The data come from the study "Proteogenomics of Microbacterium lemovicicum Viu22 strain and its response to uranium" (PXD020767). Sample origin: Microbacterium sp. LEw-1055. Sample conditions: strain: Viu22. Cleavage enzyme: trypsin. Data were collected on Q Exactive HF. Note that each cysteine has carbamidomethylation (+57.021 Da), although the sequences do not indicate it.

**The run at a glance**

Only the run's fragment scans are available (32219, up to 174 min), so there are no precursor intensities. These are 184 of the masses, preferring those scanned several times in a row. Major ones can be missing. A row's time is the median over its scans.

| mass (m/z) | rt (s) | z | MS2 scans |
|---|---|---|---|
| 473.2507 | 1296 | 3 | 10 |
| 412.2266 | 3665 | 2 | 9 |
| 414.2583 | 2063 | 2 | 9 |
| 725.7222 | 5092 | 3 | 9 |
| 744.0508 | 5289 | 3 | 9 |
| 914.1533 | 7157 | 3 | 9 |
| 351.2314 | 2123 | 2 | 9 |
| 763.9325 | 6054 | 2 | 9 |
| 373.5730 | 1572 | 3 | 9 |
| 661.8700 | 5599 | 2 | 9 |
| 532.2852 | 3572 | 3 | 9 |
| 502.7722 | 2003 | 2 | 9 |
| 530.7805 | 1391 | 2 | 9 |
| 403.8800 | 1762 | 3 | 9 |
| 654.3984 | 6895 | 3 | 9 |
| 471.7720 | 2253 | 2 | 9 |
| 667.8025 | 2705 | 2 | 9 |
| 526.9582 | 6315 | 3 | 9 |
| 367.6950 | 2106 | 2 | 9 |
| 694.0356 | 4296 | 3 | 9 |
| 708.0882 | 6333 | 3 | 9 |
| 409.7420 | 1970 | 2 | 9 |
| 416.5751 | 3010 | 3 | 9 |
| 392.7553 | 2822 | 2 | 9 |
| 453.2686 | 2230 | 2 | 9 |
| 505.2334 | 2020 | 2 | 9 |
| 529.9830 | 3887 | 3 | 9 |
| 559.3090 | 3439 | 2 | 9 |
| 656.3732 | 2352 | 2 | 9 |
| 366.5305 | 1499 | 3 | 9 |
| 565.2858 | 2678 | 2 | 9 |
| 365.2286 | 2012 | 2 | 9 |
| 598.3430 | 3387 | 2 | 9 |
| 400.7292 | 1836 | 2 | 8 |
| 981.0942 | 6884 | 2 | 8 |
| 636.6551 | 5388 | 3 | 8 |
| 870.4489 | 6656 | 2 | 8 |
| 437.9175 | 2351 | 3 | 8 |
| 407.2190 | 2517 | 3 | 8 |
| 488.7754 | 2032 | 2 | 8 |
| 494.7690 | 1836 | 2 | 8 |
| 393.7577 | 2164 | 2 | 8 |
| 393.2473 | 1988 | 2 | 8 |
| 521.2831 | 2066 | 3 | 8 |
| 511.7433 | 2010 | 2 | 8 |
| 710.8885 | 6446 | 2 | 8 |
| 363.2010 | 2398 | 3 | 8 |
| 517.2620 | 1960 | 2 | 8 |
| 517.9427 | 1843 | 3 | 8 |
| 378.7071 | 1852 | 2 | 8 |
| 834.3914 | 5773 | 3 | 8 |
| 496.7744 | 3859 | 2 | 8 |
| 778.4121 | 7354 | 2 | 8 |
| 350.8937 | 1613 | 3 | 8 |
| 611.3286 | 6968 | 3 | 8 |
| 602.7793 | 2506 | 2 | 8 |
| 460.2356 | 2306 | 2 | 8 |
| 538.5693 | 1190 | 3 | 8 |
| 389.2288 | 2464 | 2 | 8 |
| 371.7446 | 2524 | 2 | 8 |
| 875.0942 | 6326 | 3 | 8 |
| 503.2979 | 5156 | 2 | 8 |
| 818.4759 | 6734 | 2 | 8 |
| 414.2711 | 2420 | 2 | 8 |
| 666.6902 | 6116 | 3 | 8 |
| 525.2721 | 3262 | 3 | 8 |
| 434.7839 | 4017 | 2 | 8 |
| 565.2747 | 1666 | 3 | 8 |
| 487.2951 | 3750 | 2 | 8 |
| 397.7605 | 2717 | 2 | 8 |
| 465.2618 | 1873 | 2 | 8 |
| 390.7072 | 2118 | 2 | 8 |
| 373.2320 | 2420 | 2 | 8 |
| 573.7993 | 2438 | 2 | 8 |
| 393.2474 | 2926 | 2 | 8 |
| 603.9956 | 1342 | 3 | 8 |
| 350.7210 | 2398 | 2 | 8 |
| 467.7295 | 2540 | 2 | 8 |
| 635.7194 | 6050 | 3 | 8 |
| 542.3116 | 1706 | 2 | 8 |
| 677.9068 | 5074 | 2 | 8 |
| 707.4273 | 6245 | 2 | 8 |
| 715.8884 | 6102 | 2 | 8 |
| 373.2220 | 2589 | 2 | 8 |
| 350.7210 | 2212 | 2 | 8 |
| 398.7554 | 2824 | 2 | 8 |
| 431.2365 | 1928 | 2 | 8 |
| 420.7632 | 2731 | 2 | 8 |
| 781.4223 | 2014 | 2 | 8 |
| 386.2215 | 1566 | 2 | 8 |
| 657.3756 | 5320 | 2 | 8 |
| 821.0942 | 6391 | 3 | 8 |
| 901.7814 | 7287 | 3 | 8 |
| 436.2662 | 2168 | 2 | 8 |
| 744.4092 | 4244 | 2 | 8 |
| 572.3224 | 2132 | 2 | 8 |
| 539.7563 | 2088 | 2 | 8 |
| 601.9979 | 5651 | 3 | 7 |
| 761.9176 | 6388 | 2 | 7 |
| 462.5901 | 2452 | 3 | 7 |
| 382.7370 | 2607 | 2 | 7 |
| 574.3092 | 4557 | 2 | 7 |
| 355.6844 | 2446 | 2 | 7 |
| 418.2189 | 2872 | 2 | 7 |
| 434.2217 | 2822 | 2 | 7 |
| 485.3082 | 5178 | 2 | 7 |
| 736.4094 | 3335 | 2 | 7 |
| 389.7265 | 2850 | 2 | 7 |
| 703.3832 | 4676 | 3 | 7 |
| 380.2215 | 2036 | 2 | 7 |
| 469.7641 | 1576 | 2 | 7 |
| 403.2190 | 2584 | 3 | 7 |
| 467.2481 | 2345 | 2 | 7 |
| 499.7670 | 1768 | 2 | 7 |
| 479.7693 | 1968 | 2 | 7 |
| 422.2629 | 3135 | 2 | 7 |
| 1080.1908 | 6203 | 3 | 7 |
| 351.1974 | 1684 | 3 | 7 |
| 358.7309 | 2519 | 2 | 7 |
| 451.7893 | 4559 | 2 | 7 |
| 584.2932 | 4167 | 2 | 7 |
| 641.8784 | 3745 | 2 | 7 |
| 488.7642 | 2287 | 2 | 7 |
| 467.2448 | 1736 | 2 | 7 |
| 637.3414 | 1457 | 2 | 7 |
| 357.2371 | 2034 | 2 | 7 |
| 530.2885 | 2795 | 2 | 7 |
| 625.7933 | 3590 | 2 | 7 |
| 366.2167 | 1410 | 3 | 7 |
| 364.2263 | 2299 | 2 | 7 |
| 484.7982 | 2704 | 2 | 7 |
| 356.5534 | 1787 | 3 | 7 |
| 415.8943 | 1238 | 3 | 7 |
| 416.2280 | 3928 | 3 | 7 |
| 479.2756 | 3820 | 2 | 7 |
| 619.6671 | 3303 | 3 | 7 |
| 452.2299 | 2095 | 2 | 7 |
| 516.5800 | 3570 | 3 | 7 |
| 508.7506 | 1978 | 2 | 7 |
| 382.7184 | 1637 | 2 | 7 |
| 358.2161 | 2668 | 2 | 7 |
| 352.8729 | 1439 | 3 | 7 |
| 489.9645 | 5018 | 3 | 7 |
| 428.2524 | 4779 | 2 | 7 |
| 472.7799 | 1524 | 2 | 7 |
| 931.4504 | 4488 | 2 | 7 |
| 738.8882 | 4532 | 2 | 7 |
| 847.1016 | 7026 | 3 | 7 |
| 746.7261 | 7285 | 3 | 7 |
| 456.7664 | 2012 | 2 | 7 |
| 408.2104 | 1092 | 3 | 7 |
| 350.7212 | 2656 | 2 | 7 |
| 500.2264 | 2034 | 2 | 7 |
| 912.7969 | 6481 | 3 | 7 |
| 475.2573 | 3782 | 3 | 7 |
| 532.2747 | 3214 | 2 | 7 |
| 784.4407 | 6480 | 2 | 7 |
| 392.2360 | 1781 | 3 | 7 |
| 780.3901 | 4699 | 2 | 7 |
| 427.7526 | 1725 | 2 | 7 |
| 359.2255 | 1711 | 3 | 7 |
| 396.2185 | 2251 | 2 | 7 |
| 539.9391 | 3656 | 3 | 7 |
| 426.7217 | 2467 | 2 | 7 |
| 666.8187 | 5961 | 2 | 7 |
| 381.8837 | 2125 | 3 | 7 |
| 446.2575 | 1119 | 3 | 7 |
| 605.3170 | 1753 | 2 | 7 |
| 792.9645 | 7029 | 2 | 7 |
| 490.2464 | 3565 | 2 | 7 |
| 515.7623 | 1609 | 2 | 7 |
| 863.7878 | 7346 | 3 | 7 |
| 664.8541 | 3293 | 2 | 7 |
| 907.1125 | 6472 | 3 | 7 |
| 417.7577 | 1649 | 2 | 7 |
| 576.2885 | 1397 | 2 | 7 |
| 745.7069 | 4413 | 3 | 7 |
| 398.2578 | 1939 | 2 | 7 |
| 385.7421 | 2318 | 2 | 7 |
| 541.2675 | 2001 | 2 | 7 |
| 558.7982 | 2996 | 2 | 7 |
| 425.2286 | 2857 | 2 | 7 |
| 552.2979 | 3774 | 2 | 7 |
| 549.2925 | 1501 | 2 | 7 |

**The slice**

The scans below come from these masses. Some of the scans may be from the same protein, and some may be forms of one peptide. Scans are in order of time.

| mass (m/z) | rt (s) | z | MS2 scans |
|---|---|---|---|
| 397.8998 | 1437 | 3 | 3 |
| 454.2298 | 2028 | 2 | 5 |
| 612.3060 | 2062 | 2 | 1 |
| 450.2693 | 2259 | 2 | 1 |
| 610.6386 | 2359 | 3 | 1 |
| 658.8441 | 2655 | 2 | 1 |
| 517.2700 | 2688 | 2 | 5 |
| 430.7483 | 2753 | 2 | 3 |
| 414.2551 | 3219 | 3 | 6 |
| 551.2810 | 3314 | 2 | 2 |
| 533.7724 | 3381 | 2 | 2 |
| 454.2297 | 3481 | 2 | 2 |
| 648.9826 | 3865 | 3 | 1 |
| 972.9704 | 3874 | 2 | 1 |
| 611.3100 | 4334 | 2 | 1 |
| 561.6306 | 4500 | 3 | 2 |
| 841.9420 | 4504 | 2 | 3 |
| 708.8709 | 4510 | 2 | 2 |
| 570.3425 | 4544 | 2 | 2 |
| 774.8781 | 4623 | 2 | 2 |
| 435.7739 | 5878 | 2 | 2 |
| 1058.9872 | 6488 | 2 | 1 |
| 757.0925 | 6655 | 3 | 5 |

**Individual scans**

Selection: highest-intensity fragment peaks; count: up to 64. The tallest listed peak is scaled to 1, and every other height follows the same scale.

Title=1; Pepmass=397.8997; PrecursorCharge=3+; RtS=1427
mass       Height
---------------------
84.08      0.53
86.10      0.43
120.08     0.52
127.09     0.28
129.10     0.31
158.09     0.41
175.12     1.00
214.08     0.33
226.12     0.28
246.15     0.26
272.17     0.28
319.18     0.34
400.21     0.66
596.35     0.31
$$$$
Proposed peptide: KPSSPVGPAVPR
Certainty: 90%
Interpreted peaks:
m/z 84.08: imm K-NH3
m/z 158.09: y1-NH3
m/z 175.12: y1
m/z 272.17: y2
m/z 400.21: b4
m/z 596.35: y6

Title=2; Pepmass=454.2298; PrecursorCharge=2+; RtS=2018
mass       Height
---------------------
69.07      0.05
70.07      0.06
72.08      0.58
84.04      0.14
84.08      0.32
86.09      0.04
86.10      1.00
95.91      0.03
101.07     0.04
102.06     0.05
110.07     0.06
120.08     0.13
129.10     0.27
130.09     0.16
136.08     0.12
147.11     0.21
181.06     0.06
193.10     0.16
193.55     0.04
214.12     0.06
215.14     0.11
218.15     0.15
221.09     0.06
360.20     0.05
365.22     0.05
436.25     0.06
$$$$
Proposed peptide: QDVEAFAK
Certainty: 99%
Interpreted peaks:
m/z 72.08: imm V
m/z 84.04: imm E-H2O
m/z 84.08: imm K-NH3
m/z 101.07: a1
m/z 102.06: imm E
m/z 120.08: imm F
m/z 129.10: y1-H2O
m/z 130.09: y1-NH3
m/z 147.11: y1
m/z 218.15: y2
m/z 365.22: y3
m/z 436.25: y4

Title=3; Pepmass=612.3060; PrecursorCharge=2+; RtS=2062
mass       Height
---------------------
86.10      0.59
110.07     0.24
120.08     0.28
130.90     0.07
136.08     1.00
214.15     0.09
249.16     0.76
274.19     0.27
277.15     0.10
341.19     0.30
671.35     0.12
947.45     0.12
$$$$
Proposed peptide: YIFETASAHGK
Certainty: 90%
Interpreted peaks:
m/z 86.10: imm L/I
m/z 110.07: imm H
m/z 120.08: imm F
m/z 136.08: imm Y
m/z 249.16: a2
m/z 277.15: b2
m/z 341.19: y3
m/z 671.35: y7
m/z 947.45: y9

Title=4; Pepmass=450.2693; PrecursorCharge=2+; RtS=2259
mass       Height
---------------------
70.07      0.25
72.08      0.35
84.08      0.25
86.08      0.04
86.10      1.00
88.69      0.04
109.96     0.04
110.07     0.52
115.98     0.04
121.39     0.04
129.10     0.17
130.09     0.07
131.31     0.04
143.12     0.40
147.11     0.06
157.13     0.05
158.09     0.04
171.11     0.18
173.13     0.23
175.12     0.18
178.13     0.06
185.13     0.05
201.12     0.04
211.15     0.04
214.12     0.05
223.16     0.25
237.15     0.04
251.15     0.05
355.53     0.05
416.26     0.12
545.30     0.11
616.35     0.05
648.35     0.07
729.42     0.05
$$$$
Proposed peptide: AVLAEAVAR
Certainty: 95%
Other candidates: AVIAEAVAR (prob. 5%)
Interpreted peaks for the leading candidate:
m/z 72.08: imm V
m/z 86.10: imm L/I
m/z 143.12: a2
m/z 157.13: internal LA-CO
m/z 158.09: y1-NH3
m/z 171.11: b2
m/z 175.12: y1
m/z 185.13: internal LA
m/z 416.26: y4
m/z 545.30: y5
m/z 616.35: y6
m/z 729.42: y7

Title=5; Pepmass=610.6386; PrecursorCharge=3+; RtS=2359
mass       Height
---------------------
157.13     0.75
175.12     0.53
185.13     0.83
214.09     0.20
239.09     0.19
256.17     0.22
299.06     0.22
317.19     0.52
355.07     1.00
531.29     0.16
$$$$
Proposed peptide: IAALEADQRSEDVDAAR
Certainty: 90%
Interpreted peaks:
m/z 157.13: a2
m/z 175.12: y1
m/z 185.13: b2
m/z 256.17: b3
m/z 317.19: y3
m/z 531.29: y5

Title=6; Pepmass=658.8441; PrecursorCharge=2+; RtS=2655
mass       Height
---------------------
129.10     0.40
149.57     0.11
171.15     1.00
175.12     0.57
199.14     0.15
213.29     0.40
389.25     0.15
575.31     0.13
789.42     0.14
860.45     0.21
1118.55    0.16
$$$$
Proposed peptide: VVGNSAVDADLTR
Certainty: 99%
Interpreted peaks:
m/z 171.15: a2
m/z 175.12: y1
m/z 199.14: b2
m/z 389.25: y3
m/z 575.31: y5
m/z 789.42: y7
m/z 860.45: y8
m/z 1118.55: y11

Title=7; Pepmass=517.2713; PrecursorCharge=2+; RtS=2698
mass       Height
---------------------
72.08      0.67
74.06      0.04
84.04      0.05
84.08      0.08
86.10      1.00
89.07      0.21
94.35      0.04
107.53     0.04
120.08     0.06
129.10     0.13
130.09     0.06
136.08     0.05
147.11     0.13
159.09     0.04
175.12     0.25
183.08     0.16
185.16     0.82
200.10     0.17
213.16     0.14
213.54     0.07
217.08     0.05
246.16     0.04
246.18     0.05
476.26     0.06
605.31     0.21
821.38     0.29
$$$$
Proposed peptide: LVTDEMVAR
Certainty: 99%
Interpreted peaks:
m/z 72.08: imm V
m/z 74.06: imm T
m/z 84.04: imm E-H2O
m/z 86.10: imm L/I
m/z 175.12: y1
m/z 185.16: a2
m/z 213.16: b2
m/z 217.08: internal TD
m/z 246.16: y2
m/z 476.26: y4
m/z 605.31: y5
m/z 821.38: y7

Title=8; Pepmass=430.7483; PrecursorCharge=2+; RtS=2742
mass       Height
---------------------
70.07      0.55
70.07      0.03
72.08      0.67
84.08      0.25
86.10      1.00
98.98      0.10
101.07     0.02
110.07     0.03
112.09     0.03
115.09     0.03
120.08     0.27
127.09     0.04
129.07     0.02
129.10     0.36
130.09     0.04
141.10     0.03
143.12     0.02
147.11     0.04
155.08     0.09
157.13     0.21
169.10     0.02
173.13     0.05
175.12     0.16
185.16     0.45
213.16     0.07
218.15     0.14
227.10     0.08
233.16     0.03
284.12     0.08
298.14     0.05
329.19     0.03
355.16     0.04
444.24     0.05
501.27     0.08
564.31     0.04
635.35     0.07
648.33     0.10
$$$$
Proposed peptide: VLFGPEAK
Certainty: 99%
Interpreted peaks:
m/z 70.07: imm P
m/z 72.08: imm V
m/z 84.08: imm K-NH3
m/z 86.10: imm L/I
m/z 120.08: imm F
m/z 127.09: internal GP-CO
m/z 129.10: y1-H2O
m/z 130.09: y1-NH3
m/z 147.11: y1
m/z 155.08: internal GP
m/z 185.16: a2
m/z 213.16: b2
m/z 218.15: y2
m/z 227.10: internal PE
m/z 284.12: internal GPE
m/z 298.14: internal PEA
m/z 444.24: y4
m/z 501.27: y5
m/z 648.33: y6

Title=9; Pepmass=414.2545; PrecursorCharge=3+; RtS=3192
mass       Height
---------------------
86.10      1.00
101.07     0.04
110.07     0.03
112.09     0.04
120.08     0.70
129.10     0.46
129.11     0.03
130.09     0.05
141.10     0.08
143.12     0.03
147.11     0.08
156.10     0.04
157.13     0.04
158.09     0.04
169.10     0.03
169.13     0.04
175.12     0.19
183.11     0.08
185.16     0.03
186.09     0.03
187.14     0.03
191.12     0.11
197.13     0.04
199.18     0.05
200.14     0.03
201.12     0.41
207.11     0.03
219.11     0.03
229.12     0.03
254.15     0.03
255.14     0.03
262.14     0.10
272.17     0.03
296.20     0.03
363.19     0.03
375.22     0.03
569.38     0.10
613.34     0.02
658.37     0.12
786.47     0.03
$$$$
Proposed peptide: KKVVGTEARPR
Certainty: 30%
Other candidates: DIILKPVVSEK (prob. 20%); another sequence or form (prob. 50%)
Interpreted peaks for the leading candidate:
m/z 112.09: imm R-NH3
m/z 129.10: b2++
m/z 129.11: imm R
m/z 158.09: y1-NH3
m/z 175.12: y1
m/z 255.14: y2-NH3
m/z 272.17: y2

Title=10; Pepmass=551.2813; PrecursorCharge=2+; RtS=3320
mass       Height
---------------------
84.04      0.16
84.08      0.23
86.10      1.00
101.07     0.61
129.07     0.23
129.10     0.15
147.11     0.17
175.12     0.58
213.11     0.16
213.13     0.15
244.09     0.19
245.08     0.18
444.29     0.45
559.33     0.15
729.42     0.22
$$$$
Proposed peptide: GADEGLDLGVR
Certainty: 99%
Interpreted peaks:
m/z 84.04: imm E-H2O
m/z 86.10: imm L/I
m/z 101.07: a2
m/z 129.07: b2
m/z 175.12: y1
m/z 244.09: b3
m/z 245.08: internal DE
m/z 444.29: y4
m/z 559.33: y5
m/z 729.42: y7

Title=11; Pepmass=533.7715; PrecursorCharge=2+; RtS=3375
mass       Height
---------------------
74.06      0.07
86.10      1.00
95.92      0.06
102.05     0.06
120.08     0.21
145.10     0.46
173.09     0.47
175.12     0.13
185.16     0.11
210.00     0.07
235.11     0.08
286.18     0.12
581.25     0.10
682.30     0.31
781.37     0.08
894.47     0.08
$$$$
Proposed peptide: TALVTMSMGR
Certainty: 99%
Interpreted peaks:
m/z 74.06: a1
m/z 86.10: imm L/I
m/z 145.10: a2
m/z 173.09: b2
m/z 175.12: y1
m/z 286.18: b3
m/z 581.25: y5
m/z 682.30: y6
m/z 781.37: y7

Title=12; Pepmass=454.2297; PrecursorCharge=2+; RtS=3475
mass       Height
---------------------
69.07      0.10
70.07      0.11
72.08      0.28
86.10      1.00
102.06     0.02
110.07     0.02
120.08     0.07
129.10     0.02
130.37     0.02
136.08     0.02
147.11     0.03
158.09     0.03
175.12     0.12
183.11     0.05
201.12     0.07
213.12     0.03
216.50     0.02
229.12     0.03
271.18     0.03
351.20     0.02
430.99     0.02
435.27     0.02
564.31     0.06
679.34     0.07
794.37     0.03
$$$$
Proposed peptide: IDDEFLR
Certainty: 99%
Interpreted peaks:
m/z 86.10: imm L/I
m/z 102.06: imm E
m/z 120.08: imm F
m/z 158.09: y1-NH3
m/z 175.12: y1
m/z 201.12: a2
m/z 229.12: b2
m/z 271.18: y2-NH3
m/z 435.27: y3
m/z 564.31: y4
m/z 679.34: y5
m/z 794.37: y6

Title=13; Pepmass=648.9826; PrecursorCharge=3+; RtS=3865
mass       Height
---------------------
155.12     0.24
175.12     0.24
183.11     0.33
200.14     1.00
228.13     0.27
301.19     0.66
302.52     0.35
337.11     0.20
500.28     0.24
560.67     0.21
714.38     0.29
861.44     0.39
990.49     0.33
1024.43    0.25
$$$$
Proposed peptide: NLEENQQVEFDVAQGPK
Certainty: 90%
Interpreted peaks:
m/z 200.14: a2
m/z 228.13: b2
m/z 301.19: y3
m/z 500.28: y5
m/z 714.38: y7
m/z 861.44: y8
m/z 990.49: y9

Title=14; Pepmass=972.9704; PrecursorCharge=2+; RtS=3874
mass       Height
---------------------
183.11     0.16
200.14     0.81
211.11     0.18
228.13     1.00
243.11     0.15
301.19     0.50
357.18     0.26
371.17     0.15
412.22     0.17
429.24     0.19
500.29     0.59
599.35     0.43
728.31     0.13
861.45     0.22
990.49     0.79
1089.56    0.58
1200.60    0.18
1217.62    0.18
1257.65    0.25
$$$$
Same neutral mass as scan 13, at another charge and at about the same time. Recurring here: scan 13's b2, y3, y5, y8 and y9.
Proposed peptide: NLEENQQVEFDVAQGPK
Certainty: 99%
Interpreted peaks:
m/z 200.14: a2
m/z 211.11: b2-NH3
m/z 228.13: b2
m/z 243.11: internal NQ
m/z 301.19: y3
m/z 357.18: b3
m/z 371.17: internal NQQ
m/z 412.22: y4-NH3
m/z 429.24: y4
m/z 500.29: y5
m/z 599.35: y6
m/z 728.31: b6
m/z 861.45: y8
m/z 990.49: y9
m/z 1089.56: y10
m/z 1200.60: y11-NH3
m/z 1217.62: y11

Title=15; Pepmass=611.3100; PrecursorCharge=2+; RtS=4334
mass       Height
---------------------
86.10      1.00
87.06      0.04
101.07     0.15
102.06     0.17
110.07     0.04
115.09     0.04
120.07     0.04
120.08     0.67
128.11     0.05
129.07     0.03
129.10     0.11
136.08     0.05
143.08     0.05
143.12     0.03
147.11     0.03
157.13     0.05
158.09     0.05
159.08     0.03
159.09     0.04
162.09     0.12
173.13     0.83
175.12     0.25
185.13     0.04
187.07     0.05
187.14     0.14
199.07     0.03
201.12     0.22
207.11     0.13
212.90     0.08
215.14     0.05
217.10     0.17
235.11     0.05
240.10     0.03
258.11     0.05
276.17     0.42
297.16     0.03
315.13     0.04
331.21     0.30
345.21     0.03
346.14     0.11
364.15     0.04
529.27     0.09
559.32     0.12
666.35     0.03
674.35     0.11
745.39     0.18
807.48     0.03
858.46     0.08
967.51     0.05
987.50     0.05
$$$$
Proposed peptide: FSELADLDGVR
Certainty: 99%
Interpreted peaks:
m/z 86.10: imm L/I
m/z 102.06: imm E
m/z 120.08: imm F
m/z 157.13: internal LA-CO
m/z 158.09: y1-NH3
m/z 159.08: internal AD-CO
m/z 175.12: y1
m/z 185.13: internal LA
m/z 187.07: internal AD
m/z 207.11: a2
m/z 217.10: b2-H2O
m/z 235.11: b2
m/z 331.21: y3
m/z 346.14: b3-H2O
m/z 364.15: b3
m/z 559.32: y5
m/z 674.35: y6
m/z 858.46: y8
m/z 987.50: y9

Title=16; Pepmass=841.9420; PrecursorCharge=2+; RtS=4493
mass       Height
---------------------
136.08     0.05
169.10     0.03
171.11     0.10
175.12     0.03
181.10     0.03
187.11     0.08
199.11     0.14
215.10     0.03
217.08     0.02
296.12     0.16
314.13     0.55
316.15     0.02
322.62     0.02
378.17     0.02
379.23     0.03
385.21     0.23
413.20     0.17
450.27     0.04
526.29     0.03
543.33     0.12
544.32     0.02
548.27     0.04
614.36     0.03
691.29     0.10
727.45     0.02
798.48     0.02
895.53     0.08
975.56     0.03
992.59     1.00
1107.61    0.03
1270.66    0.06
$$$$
Proposed peptide: PTDVYDPPALAPGTLR
Certainty: 99%
Interpreted peaks:
m/z 136.08: imm Y
m/z 169.10: internal PA
m/z 171.11: a2
m/z 175.12: y1
m/z 181.10: b2-H2O
m/z 187.11: internal DV-CO
m/z 199.11: b2
m/z 215.10: internal DV
m/z 217.08: internal TD
m/z 296.12: b3-H2O
m/z 314.13: b3
m/z 316.15: internal TDV
m/z 378.17: internal DVY
m/z 379.23: internal PPAL
m/z 385.21: a4
m/z 413.20: b4
m/z 450.27: internal PPALA
m/z 543.33: y5
m/z 614.36: y6
m/z 691.29: b6
m/z 727.45: y7
m/z 798.48: y8
m/z 895.53: y9
m/z 975.56: y10-NH3
m/z 992.59: y10
m/z 1107.61: y11

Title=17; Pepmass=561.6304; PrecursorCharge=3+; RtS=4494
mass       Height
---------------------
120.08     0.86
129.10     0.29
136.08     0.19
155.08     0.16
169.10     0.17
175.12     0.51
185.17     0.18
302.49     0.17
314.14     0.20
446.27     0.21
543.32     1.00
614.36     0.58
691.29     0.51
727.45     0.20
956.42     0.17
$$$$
Same neutral mass as scan 16, in a different charge state and at about the same time. Shared peaks include scan 16's b3, b6, y1, y5, y6 and y7.
Proposed peptide: PTDVYDPPALAPGTLR
Certainty: 90%
Interpreted peaks:
m/z 136.08: imm Y
m/z 155.08: internal PG
m/z 169.10: internal PA
m/z 175.12: y1
m/z 314.14: b3
m/z 446.27: y4
m/z 543.32: y5
m/z 614.36: y6
m/z 691.29: b6
m/z 727.45: y7
m/z 956.42: b9

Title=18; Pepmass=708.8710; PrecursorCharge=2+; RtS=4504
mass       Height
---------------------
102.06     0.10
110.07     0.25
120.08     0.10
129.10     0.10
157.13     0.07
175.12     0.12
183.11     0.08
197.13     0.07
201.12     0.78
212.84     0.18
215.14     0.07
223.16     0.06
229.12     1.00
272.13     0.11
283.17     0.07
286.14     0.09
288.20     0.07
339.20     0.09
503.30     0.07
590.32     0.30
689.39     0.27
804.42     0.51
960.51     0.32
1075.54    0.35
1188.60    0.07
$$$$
Proposed peptide: VELDGVDVSTLNR
Certainty: 99%
Interpreted peaks:
m/z 102.06: imm E
m/z 175.12: y1
m/z 201.12: a2
m/z 229.12: b2
m/z 272.13: internal DGV
m/z 286.14: internal LDG
m/z 503.30: y4
m/z 590.32: y5
m/z 689.39: y6
m/z 804.42: y7
m/z 960.51: y9
m/z 1075.54: y10

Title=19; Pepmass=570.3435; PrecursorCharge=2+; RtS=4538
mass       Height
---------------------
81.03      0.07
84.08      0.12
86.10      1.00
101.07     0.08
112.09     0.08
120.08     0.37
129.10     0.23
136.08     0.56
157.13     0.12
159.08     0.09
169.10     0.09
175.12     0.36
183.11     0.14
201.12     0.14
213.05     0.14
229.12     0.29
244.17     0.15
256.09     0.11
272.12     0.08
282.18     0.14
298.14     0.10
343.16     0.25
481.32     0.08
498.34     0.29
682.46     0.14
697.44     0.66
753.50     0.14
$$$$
Proposed peptide: LDSAAIAPLIR
Certainty: 99%
Interpreted peaks:
m/z 86.10: imm L/I
m/z 112.09: imm R-NH3
m/z 159.08: internal SA
m/z 169.10: internal AP
m/z 175.12: y1
m/z 201.12: a2
m/z 229.12: b2
m/z 282.18: internal IAP
m/z 298.14: b3-H2O
m/z 481.32: y4-NH3
m/z 498.34: y4
m/z 682.46: y6
m/z 753.50: y7

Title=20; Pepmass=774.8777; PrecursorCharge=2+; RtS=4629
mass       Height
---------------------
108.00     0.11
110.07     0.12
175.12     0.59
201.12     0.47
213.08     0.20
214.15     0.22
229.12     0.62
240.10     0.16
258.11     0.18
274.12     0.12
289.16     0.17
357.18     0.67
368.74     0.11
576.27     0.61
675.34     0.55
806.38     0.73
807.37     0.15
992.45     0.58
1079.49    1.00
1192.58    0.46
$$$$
Proposed peptide: VEQLSWMVSAENR
Certainty: 99%
Interpreted peaks:
m/z 175.12: y1
m/z 201.12: a2
m/z 229.12: b2
m/z 240.10: internal EQ-H2O
m/z 258.11: internal EQ
m/z 274.12: internal SW
m/z 289.16: y2
m/z 357.18: b3
m/z 576.27: y5
m/z 675.34: y6
m/z 806.38: y7
m/z 992.45: y8
m/z 1079.49: y9
m/z 1192.58: y10

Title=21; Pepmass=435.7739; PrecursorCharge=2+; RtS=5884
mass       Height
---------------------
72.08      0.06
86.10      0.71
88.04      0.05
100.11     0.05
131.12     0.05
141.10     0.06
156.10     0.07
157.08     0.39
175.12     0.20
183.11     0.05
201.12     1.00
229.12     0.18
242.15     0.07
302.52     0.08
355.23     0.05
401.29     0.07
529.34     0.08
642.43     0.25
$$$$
Proposed peptide: DILQLLR
Certainty: 55%
Other candidates: EVLQLLR (prob. 25%); another sequence or form (prob. 20%)
Interpreted peaks for the leading candidate:
m/z 86.10: imm L/I
m/z 88.04: a1
m/z 175.12: y1
m/z 201.12: a2
m/z 229.12: b2
m/z 242.15: internal LQ
m/z 355.23: internal ILQ
m/z 401.29: y3
m/z 529.34: y4
m/z 642.43: y5

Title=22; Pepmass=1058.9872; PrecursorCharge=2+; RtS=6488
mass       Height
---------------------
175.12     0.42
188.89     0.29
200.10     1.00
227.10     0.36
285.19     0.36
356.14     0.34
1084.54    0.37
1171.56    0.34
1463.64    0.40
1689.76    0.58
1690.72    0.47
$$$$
Proposed peptide: AAGIDPEEYSGFAFGMGIER
Certainty: 90%
Interpreted peaks:
m/z 175.12: y1
m/z 200.10: b3
m/z 227.10: internal PE
m/z 356.14: internal PEE
m/z 1171.56: y11
m/z 1689.76: y15

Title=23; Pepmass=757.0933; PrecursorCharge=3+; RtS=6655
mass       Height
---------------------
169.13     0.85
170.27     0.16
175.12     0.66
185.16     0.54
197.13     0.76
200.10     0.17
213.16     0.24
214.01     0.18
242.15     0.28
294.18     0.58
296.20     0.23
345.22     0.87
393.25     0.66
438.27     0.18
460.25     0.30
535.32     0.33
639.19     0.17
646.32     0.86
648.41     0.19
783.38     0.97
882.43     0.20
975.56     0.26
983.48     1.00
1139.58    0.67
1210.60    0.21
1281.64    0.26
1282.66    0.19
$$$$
Proposed peptide: LVPPVVAALQAAGVTVHADDAVR
Certainty: 99%
Interpreted peaks:
m/z 169.13: internal VP-CO
m/z 175.12: y1
m/z 185.16: a2
m/z 197.13: internal VP
m/z 200.10: internal QA
m/z 213.16: b2
m/z 242.15: internal LQ
m/z 294.18: internal VPP
m/z 296.20: internal PVV
m/z 345.22: y3
m/z 393.25: internal VPPV
m/z 438.27: internal PVVAA
m/z 460.25: y4
m/z 535.32: internal PPVVAA
m/z 646.32: y6
m/z 783.38: y7
m/z 882.43: y8
m/z 983.48: y9
m/z 1139.58: y11
m/z 1210.60: y12
m/z 1281.64: y13

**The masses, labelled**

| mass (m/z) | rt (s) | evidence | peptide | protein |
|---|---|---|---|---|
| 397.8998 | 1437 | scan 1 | KPSSPVGPAVPR | - |
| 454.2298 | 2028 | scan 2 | QDVEAFAK | - |
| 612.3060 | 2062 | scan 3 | YIFETASAHGK | - |
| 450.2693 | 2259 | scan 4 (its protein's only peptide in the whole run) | AVLAEAVAR | LuxR C-terminal-related transcriptional regulator (A0AAJ5SM10) (rests on one peptide) |
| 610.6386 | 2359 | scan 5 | IAALEADQRSEDVDAAR | - |
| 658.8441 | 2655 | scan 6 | VVGNSAVDADLTR | - |
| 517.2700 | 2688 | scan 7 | LVTDEMVAR | - |
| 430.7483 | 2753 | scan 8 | VLFGPEAK | pheS |
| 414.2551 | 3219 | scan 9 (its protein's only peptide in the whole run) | KKVVGTEARPR (only a guess) | rplR, if the peptide is right (rests on one peptide) |
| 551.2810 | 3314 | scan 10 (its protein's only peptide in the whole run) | GADEGLDLGVR | Glycosyl transferase (A0A4Y3QGK8) (rests on one peptide) |
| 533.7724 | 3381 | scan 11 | TALVTMSMGR | - |
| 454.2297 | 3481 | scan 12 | IDDEFLR | - |
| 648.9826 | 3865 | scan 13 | NLEENQQVEFDVAQGPK | - |
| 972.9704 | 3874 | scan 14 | NLEENQQVEFDVAQGPK | - |
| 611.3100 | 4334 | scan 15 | FSELADLDGVR | - |
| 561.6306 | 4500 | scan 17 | PTDVYDPPALAPGTLR | - |
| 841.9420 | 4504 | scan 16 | PTDVYDPPALAPGTLR | - |
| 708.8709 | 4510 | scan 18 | VELDGVDVSTLNR | - |
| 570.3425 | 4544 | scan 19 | LDSAAIAPLIR | - |
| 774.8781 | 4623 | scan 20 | VEQLSWMVSAENR | - |
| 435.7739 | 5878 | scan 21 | DILQLLR (uncertain) | - |
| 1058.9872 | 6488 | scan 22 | AAGIDPEEYSGFAFGMGIER | pheS |
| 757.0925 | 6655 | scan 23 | LVPPVVAALQAAGVTVHADDAVR | - |

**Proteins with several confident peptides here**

- Scans 8 and 22: 2 peptides of Phenylalanine--tRNA ligase alpha subunit (pheS, A0A147F447, Microbacterium testaceum). These scans cover residues 245-252 and 298-317 of its 346 residues.